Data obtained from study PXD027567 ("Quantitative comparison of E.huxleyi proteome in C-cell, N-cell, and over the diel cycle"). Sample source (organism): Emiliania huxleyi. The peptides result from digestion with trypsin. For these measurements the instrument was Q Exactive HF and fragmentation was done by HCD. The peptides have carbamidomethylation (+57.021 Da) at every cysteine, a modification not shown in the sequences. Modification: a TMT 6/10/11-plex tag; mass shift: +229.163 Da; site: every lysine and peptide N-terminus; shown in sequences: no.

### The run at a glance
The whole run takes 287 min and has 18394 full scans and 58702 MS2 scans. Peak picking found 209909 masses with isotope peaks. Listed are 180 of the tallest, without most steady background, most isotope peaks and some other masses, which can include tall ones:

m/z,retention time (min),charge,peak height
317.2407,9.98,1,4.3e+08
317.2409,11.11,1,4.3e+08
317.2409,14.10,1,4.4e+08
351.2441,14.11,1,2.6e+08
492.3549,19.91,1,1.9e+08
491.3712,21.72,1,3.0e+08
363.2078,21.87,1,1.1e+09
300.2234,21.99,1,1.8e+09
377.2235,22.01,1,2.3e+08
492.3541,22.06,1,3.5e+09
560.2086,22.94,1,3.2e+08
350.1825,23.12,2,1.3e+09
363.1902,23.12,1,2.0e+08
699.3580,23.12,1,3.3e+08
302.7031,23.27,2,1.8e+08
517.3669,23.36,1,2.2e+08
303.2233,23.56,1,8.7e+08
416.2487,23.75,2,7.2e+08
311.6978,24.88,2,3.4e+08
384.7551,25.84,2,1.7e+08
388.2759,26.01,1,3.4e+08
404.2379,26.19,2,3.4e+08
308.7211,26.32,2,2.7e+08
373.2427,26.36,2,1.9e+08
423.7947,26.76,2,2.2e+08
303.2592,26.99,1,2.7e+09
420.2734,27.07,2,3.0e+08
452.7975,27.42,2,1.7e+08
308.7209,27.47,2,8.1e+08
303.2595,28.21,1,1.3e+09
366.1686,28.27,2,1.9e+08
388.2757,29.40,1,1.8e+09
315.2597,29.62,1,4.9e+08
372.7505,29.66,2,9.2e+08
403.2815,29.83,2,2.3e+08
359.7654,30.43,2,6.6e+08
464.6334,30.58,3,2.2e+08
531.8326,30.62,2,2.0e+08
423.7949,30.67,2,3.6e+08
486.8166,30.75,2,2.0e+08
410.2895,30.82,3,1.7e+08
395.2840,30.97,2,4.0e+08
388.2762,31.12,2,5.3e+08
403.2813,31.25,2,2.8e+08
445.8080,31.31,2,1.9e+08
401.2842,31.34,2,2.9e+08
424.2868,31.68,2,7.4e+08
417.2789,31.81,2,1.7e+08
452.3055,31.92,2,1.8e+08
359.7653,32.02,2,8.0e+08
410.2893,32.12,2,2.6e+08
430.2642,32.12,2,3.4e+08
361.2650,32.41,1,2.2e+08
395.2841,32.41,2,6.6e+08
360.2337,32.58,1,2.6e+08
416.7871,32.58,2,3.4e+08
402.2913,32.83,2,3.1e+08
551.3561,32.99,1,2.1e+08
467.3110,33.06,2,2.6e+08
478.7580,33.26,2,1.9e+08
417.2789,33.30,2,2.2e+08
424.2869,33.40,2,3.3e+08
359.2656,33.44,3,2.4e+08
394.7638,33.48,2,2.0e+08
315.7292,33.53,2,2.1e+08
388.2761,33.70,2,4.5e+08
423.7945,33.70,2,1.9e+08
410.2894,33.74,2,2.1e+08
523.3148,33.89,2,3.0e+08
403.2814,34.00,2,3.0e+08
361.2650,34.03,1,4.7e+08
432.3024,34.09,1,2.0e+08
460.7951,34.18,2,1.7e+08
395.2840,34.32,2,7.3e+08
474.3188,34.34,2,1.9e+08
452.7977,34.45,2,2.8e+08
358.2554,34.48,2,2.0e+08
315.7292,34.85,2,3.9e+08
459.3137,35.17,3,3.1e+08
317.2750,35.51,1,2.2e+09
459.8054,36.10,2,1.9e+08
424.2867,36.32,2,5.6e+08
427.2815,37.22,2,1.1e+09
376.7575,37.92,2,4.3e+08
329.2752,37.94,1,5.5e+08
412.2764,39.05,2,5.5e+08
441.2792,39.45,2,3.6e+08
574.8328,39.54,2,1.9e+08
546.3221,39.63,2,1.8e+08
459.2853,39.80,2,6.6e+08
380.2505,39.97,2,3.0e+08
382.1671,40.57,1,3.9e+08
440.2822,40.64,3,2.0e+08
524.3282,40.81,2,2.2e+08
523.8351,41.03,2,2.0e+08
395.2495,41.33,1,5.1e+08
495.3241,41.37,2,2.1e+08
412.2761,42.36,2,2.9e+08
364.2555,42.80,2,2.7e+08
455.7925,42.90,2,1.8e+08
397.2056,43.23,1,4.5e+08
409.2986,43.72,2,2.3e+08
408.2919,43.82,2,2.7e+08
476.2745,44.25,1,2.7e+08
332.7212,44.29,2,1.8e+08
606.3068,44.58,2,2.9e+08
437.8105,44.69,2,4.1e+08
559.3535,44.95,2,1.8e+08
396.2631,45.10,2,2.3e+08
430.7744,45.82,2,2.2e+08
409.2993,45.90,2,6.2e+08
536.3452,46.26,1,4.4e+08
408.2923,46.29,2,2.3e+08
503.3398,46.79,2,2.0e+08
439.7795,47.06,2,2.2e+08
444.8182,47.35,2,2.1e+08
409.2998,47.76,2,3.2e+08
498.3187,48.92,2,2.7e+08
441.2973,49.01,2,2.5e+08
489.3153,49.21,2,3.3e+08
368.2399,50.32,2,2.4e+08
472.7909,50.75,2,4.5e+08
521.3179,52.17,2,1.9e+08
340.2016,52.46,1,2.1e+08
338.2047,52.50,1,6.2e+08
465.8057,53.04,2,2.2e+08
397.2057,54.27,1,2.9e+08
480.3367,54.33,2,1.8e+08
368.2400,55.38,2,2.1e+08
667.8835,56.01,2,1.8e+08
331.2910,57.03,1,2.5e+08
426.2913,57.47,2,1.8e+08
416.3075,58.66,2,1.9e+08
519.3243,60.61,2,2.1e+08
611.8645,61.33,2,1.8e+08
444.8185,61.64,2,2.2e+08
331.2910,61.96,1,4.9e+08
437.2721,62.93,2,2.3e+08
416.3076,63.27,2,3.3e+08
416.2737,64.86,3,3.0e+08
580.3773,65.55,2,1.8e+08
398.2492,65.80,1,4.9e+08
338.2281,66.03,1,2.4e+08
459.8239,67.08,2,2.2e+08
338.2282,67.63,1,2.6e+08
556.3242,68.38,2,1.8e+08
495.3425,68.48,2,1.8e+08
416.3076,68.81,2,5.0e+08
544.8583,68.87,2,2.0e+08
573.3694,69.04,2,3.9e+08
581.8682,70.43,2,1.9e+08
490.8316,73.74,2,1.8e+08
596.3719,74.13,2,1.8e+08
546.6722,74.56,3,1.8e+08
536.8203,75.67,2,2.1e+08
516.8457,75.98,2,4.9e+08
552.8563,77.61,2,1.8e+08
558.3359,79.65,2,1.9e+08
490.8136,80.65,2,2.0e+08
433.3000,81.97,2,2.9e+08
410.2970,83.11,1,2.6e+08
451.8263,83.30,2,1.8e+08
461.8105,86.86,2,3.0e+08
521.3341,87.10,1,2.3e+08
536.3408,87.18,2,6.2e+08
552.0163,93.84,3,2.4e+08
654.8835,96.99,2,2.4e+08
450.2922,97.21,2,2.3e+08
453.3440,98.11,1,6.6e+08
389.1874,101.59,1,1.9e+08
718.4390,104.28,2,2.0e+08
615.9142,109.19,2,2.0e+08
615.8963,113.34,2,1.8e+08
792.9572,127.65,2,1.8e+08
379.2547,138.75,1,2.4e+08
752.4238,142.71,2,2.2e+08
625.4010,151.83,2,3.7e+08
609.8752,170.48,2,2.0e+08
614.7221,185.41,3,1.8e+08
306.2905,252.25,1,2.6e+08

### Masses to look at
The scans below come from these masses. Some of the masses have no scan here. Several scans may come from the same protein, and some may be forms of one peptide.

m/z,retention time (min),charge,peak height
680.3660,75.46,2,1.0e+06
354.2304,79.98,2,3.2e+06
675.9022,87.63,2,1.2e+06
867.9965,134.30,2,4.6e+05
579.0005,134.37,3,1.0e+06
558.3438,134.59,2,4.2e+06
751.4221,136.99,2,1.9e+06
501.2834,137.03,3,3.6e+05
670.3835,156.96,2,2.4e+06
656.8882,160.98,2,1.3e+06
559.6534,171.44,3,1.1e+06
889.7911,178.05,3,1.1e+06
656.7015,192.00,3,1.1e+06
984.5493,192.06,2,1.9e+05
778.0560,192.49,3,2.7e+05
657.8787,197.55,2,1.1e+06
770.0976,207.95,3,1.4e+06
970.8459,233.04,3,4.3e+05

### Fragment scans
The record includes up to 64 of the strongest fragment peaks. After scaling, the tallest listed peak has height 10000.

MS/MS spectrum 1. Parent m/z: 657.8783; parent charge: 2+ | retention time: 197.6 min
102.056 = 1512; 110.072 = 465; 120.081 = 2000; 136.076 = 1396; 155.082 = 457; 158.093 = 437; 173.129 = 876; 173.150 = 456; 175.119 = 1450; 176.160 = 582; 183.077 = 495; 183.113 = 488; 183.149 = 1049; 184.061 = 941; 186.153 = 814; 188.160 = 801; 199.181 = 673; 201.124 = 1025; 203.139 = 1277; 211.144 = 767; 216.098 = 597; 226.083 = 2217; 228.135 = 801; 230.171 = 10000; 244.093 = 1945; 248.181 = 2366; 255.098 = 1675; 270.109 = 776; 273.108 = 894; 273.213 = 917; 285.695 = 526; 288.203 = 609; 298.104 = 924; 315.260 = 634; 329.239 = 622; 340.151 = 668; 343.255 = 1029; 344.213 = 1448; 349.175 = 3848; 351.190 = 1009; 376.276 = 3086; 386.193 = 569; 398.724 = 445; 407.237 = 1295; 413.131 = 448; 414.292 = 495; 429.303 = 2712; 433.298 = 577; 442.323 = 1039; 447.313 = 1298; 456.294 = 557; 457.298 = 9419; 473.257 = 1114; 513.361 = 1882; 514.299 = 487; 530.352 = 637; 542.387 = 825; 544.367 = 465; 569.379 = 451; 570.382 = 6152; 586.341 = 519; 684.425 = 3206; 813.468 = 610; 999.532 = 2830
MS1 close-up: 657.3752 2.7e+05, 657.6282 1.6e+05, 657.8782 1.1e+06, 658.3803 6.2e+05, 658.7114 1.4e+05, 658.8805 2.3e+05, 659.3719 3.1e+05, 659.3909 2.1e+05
Peptide call: unknown

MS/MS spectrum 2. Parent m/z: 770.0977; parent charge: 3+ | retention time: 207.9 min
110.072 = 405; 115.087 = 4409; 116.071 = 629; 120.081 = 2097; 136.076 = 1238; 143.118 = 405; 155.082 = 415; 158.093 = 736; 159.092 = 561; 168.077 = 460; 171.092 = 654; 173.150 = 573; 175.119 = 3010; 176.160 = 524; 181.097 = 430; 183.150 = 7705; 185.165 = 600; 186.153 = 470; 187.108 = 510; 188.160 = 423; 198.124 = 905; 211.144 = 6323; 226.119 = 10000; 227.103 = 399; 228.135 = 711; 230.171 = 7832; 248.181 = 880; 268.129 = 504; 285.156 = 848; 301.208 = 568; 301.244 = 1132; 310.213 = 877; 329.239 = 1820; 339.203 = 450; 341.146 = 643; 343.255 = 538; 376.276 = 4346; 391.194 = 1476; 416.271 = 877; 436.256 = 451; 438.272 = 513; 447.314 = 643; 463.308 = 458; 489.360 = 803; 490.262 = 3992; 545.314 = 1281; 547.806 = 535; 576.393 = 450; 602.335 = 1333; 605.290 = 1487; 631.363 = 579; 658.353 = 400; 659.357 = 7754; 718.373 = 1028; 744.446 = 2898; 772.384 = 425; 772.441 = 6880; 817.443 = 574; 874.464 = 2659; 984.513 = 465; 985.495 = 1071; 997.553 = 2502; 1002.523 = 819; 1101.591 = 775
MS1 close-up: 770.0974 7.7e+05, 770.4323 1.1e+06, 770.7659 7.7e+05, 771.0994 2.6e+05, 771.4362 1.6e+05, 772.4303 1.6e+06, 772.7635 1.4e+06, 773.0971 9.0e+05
Peptide call: VSEGGLPQPLVQGVLDVSER
Certainty: 0.99
Could also be: none found
Source protein: PPPDE domain-containing protein (EHUX00137_LOCUS5172, A0A7S3W1W1)
Assignments:
- 230.171: cleaved tag
- 659.357: b5
- 772.441: b6
- 490.262: y4
- 175.119: y1
- 744.446: a6
- 874.464: y8
- 997.553: b8
- 329.239: b1
- 605.290: y5
- 391.194: y3
- 602.335: b4
- 545.314: b3
- 301.244: a1
- 985.495: y9-NH3
- 718.373: y6
- 310.213: int(PLV)
- 416.271: b2
- 285.156: int(VQG)
- 1002.523: y9
- 1101.591: y10
- 158.093: y1-NH3
- 228.135: int(GGL)
- 631.363: a5
- 817.443: y7
- 438.272: int(QPLV)
- 984.513: y9-H2O
- 436.256: int(LPQP)
- 339.203: int(LPQ)

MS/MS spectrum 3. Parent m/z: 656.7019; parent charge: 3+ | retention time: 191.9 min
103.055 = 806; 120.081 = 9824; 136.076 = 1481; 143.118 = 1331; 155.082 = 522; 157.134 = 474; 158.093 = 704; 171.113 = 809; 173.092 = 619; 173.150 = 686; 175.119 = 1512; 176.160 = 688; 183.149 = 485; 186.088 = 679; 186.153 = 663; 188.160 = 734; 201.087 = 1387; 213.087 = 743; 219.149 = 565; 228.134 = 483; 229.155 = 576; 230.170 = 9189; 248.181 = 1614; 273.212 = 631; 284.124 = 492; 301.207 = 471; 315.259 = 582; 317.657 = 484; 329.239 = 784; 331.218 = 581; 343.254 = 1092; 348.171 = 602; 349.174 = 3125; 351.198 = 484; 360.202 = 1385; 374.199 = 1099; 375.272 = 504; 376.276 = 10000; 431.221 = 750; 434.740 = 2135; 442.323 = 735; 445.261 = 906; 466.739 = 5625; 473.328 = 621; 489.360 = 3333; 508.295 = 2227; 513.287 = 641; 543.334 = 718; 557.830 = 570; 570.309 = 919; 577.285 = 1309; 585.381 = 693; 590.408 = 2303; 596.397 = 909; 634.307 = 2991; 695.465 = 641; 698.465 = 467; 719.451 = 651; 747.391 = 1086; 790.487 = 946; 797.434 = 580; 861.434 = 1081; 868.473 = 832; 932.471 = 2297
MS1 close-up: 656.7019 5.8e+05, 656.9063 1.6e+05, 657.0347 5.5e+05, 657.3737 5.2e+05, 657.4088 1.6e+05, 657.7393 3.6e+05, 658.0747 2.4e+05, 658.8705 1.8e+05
Peptide call: M(ox)AEGINAFVAETLK
Certainty: 0.99
Could also be: none found
Source protein: Transaldolase (EMIHUDRAFT_419908, R1D6H4)
Assignments:
- 376.276: y1
- 120.081: imm. F
- 230.170: cleaved tag
- 489.360: y2
- 634.307: b4
- 590.408: y3
- 932.471: b7
- 577.285: b3
- 747.391: b5
- 861.434: b6
- 790.487: y5
- 570.309: b4-CH4SO
- 868.473: b7-CH4SO
- 719.451: y4
- 513.287: b3-CH4SO
- 797.434: b6-CH4SO

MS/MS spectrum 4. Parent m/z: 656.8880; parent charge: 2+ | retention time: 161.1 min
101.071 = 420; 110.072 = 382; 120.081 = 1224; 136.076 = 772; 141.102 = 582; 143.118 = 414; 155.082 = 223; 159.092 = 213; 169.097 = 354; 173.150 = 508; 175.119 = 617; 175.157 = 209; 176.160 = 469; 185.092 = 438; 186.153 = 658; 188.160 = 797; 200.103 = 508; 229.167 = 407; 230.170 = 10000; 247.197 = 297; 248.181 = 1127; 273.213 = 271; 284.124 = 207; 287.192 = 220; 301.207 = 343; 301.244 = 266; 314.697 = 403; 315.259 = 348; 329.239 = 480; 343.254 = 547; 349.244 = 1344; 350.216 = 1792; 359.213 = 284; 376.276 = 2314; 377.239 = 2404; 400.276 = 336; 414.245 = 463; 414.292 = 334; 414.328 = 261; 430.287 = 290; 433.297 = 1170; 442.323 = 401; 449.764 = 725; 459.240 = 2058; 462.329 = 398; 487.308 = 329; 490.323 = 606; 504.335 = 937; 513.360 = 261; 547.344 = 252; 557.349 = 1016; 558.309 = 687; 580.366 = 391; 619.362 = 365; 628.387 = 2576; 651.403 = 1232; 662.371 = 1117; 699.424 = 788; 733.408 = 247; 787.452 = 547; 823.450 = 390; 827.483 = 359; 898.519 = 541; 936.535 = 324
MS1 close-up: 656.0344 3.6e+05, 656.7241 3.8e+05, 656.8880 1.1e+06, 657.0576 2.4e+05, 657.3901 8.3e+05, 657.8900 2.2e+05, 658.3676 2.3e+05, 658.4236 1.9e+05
Peptide call: FIGDAFGK
Certainty: 0.99
Could also be: none found
Source protein: Dipeptidase (EMIHUDRAFT_466525, R1FX49)
Assignments:
- 230.170: cleaved tag
- 377.239: b1
- 376.276: y1
- 349.244: a1
- 651.403: y4
- 120.081: imm. F
- 433.297: y2
- 662.371: b4
- 490.323: b2
- 462.329: a2
- 580.366: y3
- 823.450: y6
- 936.535: y7
- 547.344: b3
- 733.408: b5
Another precursor seems to contribute: VIDAAQAVAIPADQK, 3+, precursor 656.72. Ions: b2 442.323, y2 504.335, b3 557.349, y3 619.362, b4 628.387, b5 699.424, y5 787.452, b6 827.483, b7 898.519

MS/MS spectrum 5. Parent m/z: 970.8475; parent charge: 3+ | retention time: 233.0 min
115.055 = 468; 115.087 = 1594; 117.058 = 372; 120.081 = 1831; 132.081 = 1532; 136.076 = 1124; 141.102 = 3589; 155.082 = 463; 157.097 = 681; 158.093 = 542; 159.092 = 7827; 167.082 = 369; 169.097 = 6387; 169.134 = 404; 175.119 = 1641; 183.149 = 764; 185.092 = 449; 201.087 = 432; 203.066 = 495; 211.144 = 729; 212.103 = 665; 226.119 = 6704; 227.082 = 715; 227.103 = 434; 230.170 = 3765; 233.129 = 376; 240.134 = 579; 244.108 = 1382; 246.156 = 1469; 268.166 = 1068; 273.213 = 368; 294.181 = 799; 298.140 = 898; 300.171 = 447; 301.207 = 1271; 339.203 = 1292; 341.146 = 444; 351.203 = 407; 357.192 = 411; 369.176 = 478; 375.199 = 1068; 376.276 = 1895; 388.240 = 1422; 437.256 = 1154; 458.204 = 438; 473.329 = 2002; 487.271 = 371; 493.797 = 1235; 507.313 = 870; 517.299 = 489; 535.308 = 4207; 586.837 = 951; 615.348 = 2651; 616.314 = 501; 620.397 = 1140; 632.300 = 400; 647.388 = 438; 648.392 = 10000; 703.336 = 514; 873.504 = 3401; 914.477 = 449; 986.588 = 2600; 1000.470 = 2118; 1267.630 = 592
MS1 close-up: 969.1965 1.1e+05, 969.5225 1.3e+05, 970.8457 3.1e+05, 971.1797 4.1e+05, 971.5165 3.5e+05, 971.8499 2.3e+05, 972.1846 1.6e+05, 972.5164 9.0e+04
Peptide call: ASFLPQLWGVDSIPAVPAEAAADEAR
Certainty: 0.99
Could also be: none found
Source protein: PPPDE domain-containing protein (EHUX00137_LOCUS5172, A0A7S3W1W1)
Assignments:
- 648.392: b4
- 159.092: imm. W
- 226.119: int(PQ)
- 169.097: int(PA)
- 535.308: b3
- 230.170: cleaved tag
- 141.102: int(PA-CO)
- 873.504: b6
- 986.588: b7
- 1000.470: y10
- 120.081: imm. F
- 175.119: y1
- 246.156: y2
- 388.240: b2
- 244.108: int(WG)
- 339.203: int(LPQ)
- 301.207: b1
- 620.397: a4
- 268.166: int(PAV)
- 375.199: y3
- 298.140: int(PAE)
- 507.313: a3
- 183.149: int(LP-CO)
- 211.144: int(LP)
- 157.097: int(GV)
- 1267.630: y13
- 158.093: y1-NH3
- 703.336: y7
- 203.066: int(DS)
- 517.299: b3-H2O
- 369.176: int(PAEA)
- 300.171: int(LW)
- 458.204: int(WGVD)
- 201.087: int(AE)
- 357.192: y3-H2O
- 632.300: y6
- 273.213: a1

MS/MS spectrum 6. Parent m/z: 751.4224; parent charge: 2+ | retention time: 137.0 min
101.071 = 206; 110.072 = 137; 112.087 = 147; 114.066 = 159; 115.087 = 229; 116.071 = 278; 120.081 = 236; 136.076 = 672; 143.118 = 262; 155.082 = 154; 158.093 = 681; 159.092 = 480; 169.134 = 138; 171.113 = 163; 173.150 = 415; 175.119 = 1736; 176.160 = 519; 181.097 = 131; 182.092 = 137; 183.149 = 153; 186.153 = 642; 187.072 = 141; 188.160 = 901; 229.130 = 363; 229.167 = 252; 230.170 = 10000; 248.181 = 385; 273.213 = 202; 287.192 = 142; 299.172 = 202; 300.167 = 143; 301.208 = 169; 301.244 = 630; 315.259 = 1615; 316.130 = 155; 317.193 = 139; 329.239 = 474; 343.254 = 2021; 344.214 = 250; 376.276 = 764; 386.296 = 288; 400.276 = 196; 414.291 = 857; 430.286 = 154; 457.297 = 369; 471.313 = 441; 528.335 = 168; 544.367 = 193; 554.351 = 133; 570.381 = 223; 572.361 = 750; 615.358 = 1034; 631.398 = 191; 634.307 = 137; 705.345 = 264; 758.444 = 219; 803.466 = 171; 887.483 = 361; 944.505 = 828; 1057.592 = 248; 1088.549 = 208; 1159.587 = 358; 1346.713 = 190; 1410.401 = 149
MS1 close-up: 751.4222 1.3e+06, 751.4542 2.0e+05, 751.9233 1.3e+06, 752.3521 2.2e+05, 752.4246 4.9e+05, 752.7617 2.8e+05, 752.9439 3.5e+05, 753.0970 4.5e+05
Peptide call: LAGTWEGIQAAR
Certainty: 0.99
Could also be: none found
Source protein: Transaldolase (EMIHUDRAFT_419908, R1D6H4)
Assignments:
- 230.170: cleaved tag
- 343.254: b1
- 175.119: y1
- 315.259: a1
- 615.358: y6
- 414.291: b2
- 944.505: b7
- 572.361: b4
- 158.093: y1-NH3
- 159.092: imm. W
- 471.313: b3
- 229.130: y2-NH3
- 887.483: b6
- 1159.587: y11
- 386.296: a2
- 1057.592: b8
- 758.444: b5
- 1088.549: y10
- 101.071: imm. Q
- 299.172: int(GIQ)
- 544.367: a4
- 112.087: imm. R-NH3
- 300.167: y3-NH3
- 317.193: y3
- 554.351: b4-H2O

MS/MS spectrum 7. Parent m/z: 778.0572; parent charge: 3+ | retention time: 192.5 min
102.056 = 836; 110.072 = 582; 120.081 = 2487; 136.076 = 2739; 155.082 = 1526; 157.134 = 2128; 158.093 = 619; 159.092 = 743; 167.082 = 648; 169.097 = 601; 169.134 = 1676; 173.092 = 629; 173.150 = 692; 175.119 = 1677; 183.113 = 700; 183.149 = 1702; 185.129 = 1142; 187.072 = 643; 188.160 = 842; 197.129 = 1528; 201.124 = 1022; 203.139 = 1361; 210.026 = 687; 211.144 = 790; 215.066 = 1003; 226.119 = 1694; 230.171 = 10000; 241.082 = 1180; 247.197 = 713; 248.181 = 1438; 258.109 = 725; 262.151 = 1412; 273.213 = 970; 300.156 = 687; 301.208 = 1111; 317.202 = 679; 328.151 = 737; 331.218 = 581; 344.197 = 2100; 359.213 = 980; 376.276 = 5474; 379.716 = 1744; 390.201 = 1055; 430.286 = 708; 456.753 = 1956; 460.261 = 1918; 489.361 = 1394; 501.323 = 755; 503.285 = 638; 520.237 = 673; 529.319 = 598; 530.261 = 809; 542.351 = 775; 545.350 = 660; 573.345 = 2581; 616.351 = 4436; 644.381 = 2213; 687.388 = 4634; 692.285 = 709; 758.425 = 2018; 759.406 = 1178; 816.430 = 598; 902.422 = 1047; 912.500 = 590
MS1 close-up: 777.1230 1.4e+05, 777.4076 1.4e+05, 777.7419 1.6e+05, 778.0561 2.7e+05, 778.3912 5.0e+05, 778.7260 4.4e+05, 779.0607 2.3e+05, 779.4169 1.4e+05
Peptide call: SLADAAATALDSNPLGDEESR
Certainty: 0.99
Could also be: none found
Source protein: Hydroxylysine kinase (EHUX00137_LOCUS25877, A0A7S3WKB1)
Assignments:
- 230.171: cleaved tag
- 687.388: b5
- 616.351: b4
- 758.425: b6
- 175.119: y1
- 262.151: y2
- 902.422: y8
- 102.056: imm. E
- 501.323: b3
- 258.109: int(ADA)
- 692.285: y6
- 430.286: b2
- 300.156: int(LAD)
- 317.202: b1
- 520.237: y4
- 158.093: y1-NH3
- 912.500: b8-H2O

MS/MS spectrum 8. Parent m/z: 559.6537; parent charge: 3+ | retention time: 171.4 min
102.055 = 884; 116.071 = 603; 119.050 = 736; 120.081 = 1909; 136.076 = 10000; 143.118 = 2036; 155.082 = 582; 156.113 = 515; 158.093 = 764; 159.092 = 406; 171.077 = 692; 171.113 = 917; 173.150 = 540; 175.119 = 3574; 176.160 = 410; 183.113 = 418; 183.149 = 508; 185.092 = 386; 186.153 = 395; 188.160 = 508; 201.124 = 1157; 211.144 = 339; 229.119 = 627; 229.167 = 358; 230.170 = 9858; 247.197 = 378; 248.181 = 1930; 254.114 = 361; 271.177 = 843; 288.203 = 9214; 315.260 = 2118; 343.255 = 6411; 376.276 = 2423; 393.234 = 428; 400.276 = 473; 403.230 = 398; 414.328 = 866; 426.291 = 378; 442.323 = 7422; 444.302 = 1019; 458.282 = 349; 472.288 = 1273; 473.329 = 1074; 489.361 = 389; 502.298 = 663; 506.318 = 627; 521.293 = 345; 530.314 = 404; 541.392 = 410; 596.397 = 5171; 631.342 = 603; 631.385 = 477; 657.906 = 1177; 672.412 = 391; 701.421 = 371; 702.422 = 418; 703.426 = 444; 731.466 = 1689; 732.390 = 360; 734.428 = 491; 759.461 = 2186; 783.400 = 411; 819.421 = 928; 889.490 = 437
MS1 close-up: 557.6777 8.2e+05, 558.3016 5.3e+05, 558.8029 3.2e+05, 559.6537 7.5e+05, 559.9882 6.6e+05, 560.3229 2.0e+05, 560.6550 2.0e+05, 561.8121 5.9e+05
Peptide call: LVPGYVSTEVDIR
Certainty: 0.99
Could also be: none found
Source protein: Transaldolase (EMIHUDRAFT_419908, R1D6H4)
Assignments:
- 136.076: imm. Y
- 230.170: cleaved tag
- 288.203: y2
- 442.323: b2
- 343.255: b1
- 596.397: b4
- 175.119: y1
- 759.461: b5
- 315.260: a1
- 731.466: a5
- 201.124: int(EV-CO)
- 819.421: y7
- 102.055: imm. E
- 414.328: a2
- 271.177: y2-NH3
- 158.093: y1-NH3
- 502.298: y4
- 229.119: int(EV)
- 631.342: y5
- 155.082: int(PG)
- 403.230: y3
- 732.390: y6

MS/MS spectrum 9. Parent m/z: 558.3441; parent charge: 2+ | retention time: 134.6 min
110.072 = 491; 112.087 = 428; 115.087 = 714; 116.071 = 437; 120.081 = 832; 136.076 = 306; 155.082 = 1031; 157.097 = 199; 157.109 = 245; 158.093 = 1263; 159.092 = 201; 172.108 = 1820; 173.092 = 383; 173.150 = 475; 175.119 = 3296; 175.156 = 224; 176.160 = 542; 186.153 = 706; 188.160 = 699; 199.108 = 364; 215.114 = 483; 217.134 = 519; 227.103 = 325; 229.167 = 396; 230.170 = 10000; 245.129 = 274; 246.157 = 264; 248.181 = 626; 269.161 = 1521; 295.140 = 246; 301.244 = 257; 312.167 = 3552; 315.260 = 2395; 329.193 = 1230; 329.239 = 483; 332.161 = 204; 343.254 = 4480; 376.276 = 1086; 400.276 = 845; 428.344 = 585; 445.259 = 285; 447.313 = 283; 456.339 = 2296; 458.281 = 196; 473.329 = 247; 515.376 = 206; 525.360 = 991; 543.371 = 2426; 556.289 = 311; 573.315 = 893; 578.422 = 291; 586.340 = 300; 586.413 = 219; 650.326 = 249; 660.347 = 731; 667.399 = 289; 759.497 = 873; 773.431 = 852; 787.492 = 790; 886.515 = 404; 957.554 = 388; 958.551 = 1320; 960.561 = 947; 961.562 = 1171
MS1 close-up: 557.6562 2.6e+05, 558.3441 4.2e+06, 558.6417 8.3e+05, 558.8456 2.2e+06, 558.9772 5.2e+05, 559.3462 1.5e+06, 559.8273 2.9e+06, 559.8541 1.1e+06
Peptide call: LISPFPGR
Certainty: 0.98
Could also be: none found
Source protein: Transaldolase (EMIHUDRAFT_419908, R1D6H4)
Assignments:
- 230.170: cleaved tag
- 343.254: b1
- 312.167: y3-NH3
- 175.119: y1
- 543.371: b3
- 315.260: a1
- 456.339: b2
- 158.093: y1-NH3
- 329.193: y3
- 155.082: int(PG)
- 525.360: b3-H2O
- 573.315: y5
- 759.497: a5
- 773.431: y7
- 120.081: imm. F
- 787.492: b5
- 660.347: y6
- 428.344: a2
- 217.134: int(PF-CO)
- 215.114: y2-NH3
- 112.087: imm. R-NH3
- 556.289: y5-NH3
- 245.129: int(PF)
- 157.109: y1-H2O
- 515.376: a3
- 332.161: int(SPF)

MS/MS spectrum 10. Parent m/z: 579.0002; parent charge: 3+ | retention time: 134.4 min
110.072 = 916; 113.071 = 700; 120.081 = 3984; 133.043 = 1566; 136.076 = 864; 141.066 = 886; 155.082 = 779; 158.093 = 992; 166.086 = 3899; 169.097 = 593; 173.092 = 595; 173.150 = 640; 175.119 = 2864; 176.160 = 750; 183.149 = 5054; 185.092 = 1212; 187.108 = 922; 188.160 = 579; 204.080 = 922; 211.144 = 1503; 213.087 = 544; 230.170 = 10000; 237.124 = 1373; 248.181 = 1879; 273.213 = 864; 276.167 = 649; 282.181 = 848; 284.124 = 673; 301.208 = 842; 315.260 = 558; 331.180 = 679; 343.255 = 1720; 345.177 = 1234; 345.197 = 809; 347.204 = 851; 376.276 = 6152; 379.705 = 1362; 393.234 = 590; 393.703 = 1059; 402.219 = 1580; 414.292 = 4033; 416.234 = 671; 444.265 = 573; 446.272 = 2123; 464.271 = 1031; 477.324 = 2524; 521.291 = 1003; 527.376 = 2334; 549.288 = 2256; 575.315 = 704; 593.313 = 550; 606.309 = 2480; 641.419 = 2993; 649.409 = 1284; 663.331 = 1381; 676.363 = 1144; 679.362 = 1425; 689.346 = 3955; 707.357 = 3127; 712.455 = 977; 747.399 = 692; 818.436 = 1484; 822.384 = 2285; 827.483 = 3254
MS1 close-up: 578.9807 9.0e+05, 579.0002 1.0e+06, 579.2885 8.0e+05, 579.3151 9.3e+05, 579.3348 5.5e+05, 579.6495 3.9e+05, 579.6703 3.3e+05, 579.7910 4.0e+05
Peptide call: LALNADVCATTK
Certainty: 0.99
Could also be: none found
Source protein: Transaldolase (EMIHUDRAFT_419908, R1D6H4)
Assignments:
- 230.170: cleaved tag
- 376.276: y1
- 414.292: b2
- 827.483: b6
- 641.419: b4
- 477.324: y2
- 527.376: b3
- 343.255: b1
- 133.043: imm. C(cam)
- 649.409: y4
- 712.455: b5
- 315.260: a1

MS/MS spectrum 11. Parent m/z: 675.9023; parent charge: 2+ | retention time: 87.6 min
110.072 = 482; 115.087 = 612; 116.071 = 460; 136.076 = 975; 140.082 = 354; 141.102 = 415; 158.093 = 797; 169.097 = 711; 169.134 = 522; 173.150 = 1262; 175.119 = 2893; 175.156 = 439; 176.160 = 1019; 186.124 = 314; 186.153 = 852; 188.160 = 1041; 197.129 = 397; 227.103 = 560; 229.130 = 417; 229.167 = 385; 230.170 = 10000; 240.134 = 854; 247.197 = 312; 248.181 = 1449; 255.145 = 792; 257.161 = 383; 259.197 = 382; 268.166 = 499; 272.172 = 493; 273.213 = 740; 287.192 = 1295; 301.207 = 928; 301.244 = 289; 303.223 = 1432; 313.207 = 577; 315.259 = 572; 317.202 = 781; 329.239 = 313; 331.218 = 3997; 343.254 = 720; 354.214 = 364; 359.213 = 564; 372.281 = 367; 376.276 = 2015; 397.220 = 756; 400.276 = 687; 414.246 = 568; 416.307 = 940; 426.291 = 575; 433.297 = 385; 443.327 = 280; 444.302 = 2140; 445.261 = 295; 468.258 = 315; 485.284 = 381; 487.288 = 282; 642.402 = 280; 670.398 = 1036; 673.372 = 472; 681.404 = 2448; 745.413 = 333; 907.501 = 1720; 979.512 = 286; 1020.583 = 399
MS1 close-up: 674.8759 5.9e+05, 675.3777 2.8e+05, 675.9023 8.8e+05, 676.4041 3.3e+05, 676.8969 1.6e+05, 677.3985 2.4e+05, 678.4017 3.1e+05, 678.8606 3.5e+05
Peptide call: TLPEPVAPAAR
Certainty: 0.99
Could also be: none found
Source protein: Terpene cyclase/mutase family member (EMIHUDRAFT_462848, R1D6Z9)
Assignments:
- 230.170: cleaved tag
- 331.218: b1
- 175.119: y1
- 681.404: y7
- 444.302: b2
- 907.501: y9
- 303.223: a1
- 670.398: b4
- 416.307: a2
- 240.134: int(APA)
- 158.093: y1-NH3
- 397.220: y4-NH3
- 426.291: b2-H2O
- 414.246: y4
- 268.166: int(PVA)
- 229.130: y2-NH3
- 1020.583: y10
- 485.284: y5
- 468.258: y5-NH3
- 642.402: a4

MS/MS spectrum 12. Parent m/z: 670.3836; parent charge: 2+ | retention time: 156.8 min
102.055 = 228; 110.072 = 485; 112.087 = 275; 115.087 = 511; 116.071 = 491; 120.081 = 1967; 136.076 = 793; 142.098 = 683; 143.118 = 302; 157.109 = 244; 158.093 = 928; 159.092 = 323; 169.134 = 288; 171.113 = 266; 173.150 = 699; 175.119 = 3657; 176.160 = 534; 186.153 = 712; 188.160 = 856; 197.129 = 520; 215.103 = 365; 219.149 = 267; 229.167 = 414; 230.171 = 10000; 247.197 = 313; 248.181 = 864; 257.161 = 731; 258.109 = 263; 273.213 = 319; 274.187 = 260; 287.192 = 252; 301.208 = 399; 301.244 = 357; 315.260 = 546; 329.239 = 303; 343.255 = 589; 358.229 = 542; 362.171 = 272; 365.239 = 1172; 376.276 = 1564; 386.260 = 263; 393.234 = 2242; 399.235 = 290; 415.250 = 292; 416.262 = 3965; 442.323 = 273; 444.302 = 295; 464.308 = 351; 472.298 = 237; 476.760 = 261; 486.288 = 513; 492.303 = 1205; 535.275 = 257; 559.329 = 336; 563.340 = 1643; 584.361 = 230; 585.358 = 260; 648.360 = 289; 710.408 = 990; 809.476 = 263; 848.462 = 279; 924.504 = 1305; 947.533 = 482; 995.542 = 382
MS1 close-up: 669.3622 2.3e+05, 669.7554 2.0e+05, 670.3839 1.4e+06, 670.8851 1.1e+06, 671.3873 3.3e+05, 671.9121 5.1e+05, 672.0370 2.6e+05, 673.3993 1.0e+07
Peptide call: YVAFVDAAVR
Certainty: 0.99
Could also be: none found
Source protein: Transaldolase (EMIHUDRAFT_419908, R1D6H4)
Assignments:
- 230.171: cleaved tag
- 416.262: y4
- 175.119: y1
- 393.234: b1
- 120.081: imm. F
- 563.340: b3
- 924.504: b6
- 492.303: b2
- 365.239: a1
- 710.408: b4
- 158.093: y1-NH3
- 136.076: imm. Y
- 257.161: y2-NH3
- 947.533: y9
- 995.542: b7
- 215.103: int(VD)
- 464.308: a2
- 143.118: int(VA-CO)
- 399.235: y4-NH3
- 848.462: y8
- 112.087: imm. R-NH3
- 362.171: int(FVD)
- 171.113: int(VA)
- 258.109: int(DAA)
- 809.476: b5
- 274.187: y2
- 157.109: y1-H2O

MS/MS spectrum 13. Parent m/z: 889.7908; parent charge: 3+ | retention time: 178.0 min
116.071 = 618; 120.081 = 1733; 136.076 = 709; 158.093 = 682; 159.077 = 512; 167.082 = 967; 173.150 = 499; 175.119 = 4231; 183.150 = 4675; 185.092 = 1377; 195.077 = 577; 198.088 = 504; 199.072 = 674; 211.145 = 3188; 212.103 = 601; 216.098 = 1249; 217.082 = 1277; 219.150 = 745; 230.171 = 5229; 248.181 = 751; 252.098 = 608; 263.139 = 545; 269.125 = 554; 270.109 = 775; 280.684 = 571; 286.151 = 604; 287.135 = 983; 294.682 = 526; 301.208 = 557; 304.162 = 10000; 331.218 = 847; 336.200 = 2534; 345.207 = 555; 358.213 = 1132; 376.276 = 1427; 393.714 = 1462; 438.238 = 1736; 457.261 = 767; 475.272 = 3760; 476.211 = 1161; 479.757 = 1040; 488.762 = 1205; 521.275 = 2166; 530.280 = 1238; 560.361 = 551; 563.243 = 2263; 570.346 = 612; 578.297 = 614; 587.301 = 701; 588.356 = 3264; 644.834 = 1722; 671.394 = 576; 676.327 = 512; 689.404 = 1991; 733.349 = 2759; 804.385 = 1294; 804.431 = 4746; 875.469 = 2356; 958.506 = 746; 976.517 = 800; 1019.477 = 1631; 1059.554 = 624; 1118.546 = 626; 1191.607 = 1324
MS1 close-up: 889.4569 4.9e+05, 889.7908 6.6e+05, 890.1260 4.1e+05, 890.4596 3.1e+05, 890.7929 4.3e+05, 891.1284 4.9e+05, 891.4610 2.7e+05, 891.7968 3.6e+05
Peptide call: TGSITDATTNPLFVSQAGLSGDER picked at isotope +1
Certainty: 0.99
Could also be: none found
Source protein: Transaldolase (EMIHUDRAFT_419908, R1D6H4)
Assignments:
- 304.162: y2
- 230.171: cleaved tag
- 804.431: b6
- 183.150: int(PL-CO)
- 175.119: y1
- 475.272: b3
- 588.356: b4
- 211.145: int(PL)
- 733.349: y7
- 875.469: b7
- 563.243: y5
- 689.404: b5
- 120.081: imm. F
- 1019.477: y10
- 1191.607: b10
- 804.385: y8
- 217.082: int(TD)
- 216.098: int(TN)
- 476.211: y4
- 358.213: int(PLF)
- 287.135: y2-NH3
- 331.218: b1
- 976.517: b8
- 457.261: b3-H2O
- 958.506: b8-H2O
- 158.093: y1-NH3
- 199.072: int(TD-H2O)
- 1118.546: y11
- 1059.554: b9-H2O
- 570.346: b4-H2O
- 286.151: y2-H2O
- 212.103: int(NP)
- 671.394: b5-H2O
- 560.361: a4
- 676.327: y6
- 198.088: int(TN-H2O)

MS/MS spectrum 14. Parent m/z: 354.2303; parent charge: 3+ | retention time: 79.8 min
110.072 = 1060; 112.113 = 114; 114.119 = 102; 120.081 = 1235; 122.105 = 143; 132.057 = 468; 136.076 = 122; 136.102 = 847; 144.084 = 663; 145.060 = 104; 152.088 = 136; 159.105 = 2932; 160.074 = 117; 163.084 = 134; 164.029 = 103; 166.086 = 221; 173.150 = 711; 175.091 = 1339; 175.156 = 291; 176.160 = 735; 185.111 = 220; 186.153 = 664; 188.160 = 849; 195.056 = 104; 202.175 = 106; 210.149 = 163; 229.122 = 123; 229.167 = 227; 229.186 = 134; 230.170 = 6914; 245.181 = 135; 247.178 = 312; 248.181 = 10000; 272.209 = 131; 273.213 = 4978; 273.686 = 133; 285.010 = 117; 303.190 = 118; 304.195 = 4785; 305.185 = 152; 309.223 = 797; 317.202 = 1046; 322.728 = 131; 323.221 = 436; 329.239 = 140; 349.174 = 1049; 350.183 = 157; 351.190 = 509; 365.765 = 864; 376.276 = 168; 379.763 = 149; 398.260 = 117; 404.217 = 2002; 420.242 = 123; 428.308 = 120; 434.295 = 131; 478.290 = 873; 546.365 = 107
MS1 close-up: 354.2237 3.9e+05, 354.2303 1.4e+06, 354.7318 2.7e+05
Peptide call: not identified

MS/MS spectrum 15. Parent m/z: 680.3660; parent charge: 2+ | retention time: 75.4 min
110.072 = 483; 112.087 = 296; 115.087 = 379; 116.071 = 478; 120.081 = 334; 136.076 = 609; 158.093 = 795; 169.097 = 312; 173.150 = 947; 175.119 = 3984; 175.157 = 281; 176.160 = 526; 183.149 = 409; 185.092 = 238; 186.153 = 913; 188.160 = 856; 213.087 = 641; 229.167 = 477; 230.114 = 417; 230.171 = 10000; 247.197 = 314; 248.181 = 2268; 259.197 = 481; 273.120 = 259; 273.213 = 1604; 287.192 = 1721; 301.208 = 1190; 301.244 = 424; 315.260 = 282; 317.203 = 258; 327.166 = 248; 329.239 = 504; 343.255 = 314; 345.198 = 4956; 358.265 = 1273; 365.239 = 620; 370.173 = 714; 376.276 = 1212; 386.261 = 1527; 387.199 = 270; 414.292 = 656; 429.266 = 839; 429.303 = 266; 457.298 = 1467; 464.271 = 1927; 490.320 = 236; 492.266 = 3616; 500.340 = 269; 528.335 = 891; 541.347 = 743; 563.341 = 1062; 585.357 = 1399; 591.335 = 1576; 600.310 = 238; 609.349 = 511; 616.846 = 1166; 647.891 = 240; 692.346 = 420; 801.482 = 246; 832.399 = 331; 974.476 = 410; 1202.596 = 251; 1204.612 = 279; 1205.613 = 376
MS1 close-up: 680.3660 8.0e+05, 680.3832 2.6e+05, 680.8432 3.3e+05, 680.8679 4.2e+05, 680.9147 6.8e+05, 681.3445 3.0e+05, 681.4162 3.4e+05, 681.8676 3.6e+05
Peptide call: GVAAGPFGSPDR
Certainty: 0.99
Could also be: none found
Source protein: Dipeptidase (EMIHUDRAFT_466525, R1FX49)
Assignments:
- 230.171: cleaved tag
- 175.119: y1
- 287.192: b1
- 386.261: b2
- 457.298: b3
- 585.357: b5
- 358.265: a2
- 528.335: b4
- 158.093: y1-NH3
- 370.173: y3-NH3
- 259.197: a1
- 974.476: y10
- 120.081: imm. F
- 832.399: y8
- 112.087: imm. R-NH3
- 387.199: y3
- 500.340: a4
- 429.303: a3
- 273.120: y2-NH3

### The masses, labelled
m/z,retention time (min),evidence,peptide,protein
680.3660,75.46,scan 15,GVAAGPFGSPDR,Dipeptidase (R1FX49)
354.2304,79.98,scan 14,unknown,-
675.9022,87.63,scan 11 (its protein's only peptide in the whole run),TLPEPVAPAAR,Terpene cyclase/mutase family member (R1D6Z9) (rests on one peptide)
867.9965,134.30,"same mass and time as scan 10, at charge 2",LALNADVCATTK,Transaldolase (R1D6H4)
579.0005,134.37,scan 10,LALNADVCATTK,Transaldolase (R1D6H4)
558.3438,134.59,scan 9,LISPFPGR,Transaldolase (R1D6H4)
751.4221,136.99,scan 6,LAGTWEGIQAAR,Transaldolase (R1D6H4)
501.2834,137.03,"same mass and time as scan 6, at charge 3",LAGTWEGIQAAR,Transaldolase (R1D6H4)
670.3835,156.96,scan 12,YVAFVDAAVR,Transaldolase (R1D6H4)
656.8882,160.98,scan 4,FIGDAFGK,Dipeptidase (R1FX49)
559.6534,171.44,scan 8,LVPGYVSTEVDIR,Transaldolase (R1D6H4)
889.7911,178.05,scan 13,TGSITDATTNPLFVSQAGLSGDER picked at isotope +1,Transaldolase (R1D6H4)
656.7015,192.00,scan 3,M(ox)AEGINAFVAETLK,Transaldolase (R1D6H4)
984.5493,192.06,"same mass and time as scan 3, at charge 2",M(ox)AEGINAFVAETLK,Transaldolase (R1D6H4)
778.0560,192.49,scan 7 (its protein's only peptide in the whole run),SLADAAATALDSNPLGDEESR,Hydroxylysine kinase (A0A7S3WKB1) (rests on one peptide)
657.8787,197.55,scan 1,unknown,-
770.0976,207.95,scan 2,VSEGGLPQPLVQGVLDVSER,PPPDE domain-containing protein (A0A7S3W1W1)
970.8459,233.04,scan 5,ASFLPQLWGVDSIPAVPAEAAADEAR,PPPDE domain-containing protein (A0A7S3W1W1)

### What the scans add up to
- Scans 2 and 5: 2 peptides of PPPDE domain-containing protein (EHUX00137_LOCUS5172, A0A7S3W1W1). These scans cover residues 98-123 and 234-253 of its 302 residues.
- Scans 3, 6, 8, 9, 10, 12 and 13: 7 peptides of Transaldolase (EMIHUDRAFT_419908, R1D6H4). These scans cover residues 60-93, 124-136, 169-180, 210-217 and 341-366 of its 375 residues.
- Scans 4 and 15: 2 peptides of Dipeptidase (EMIHUDRAFT_466525, R1FX49). These scans cover residues 75-82 and 351-362 of its 733 residues.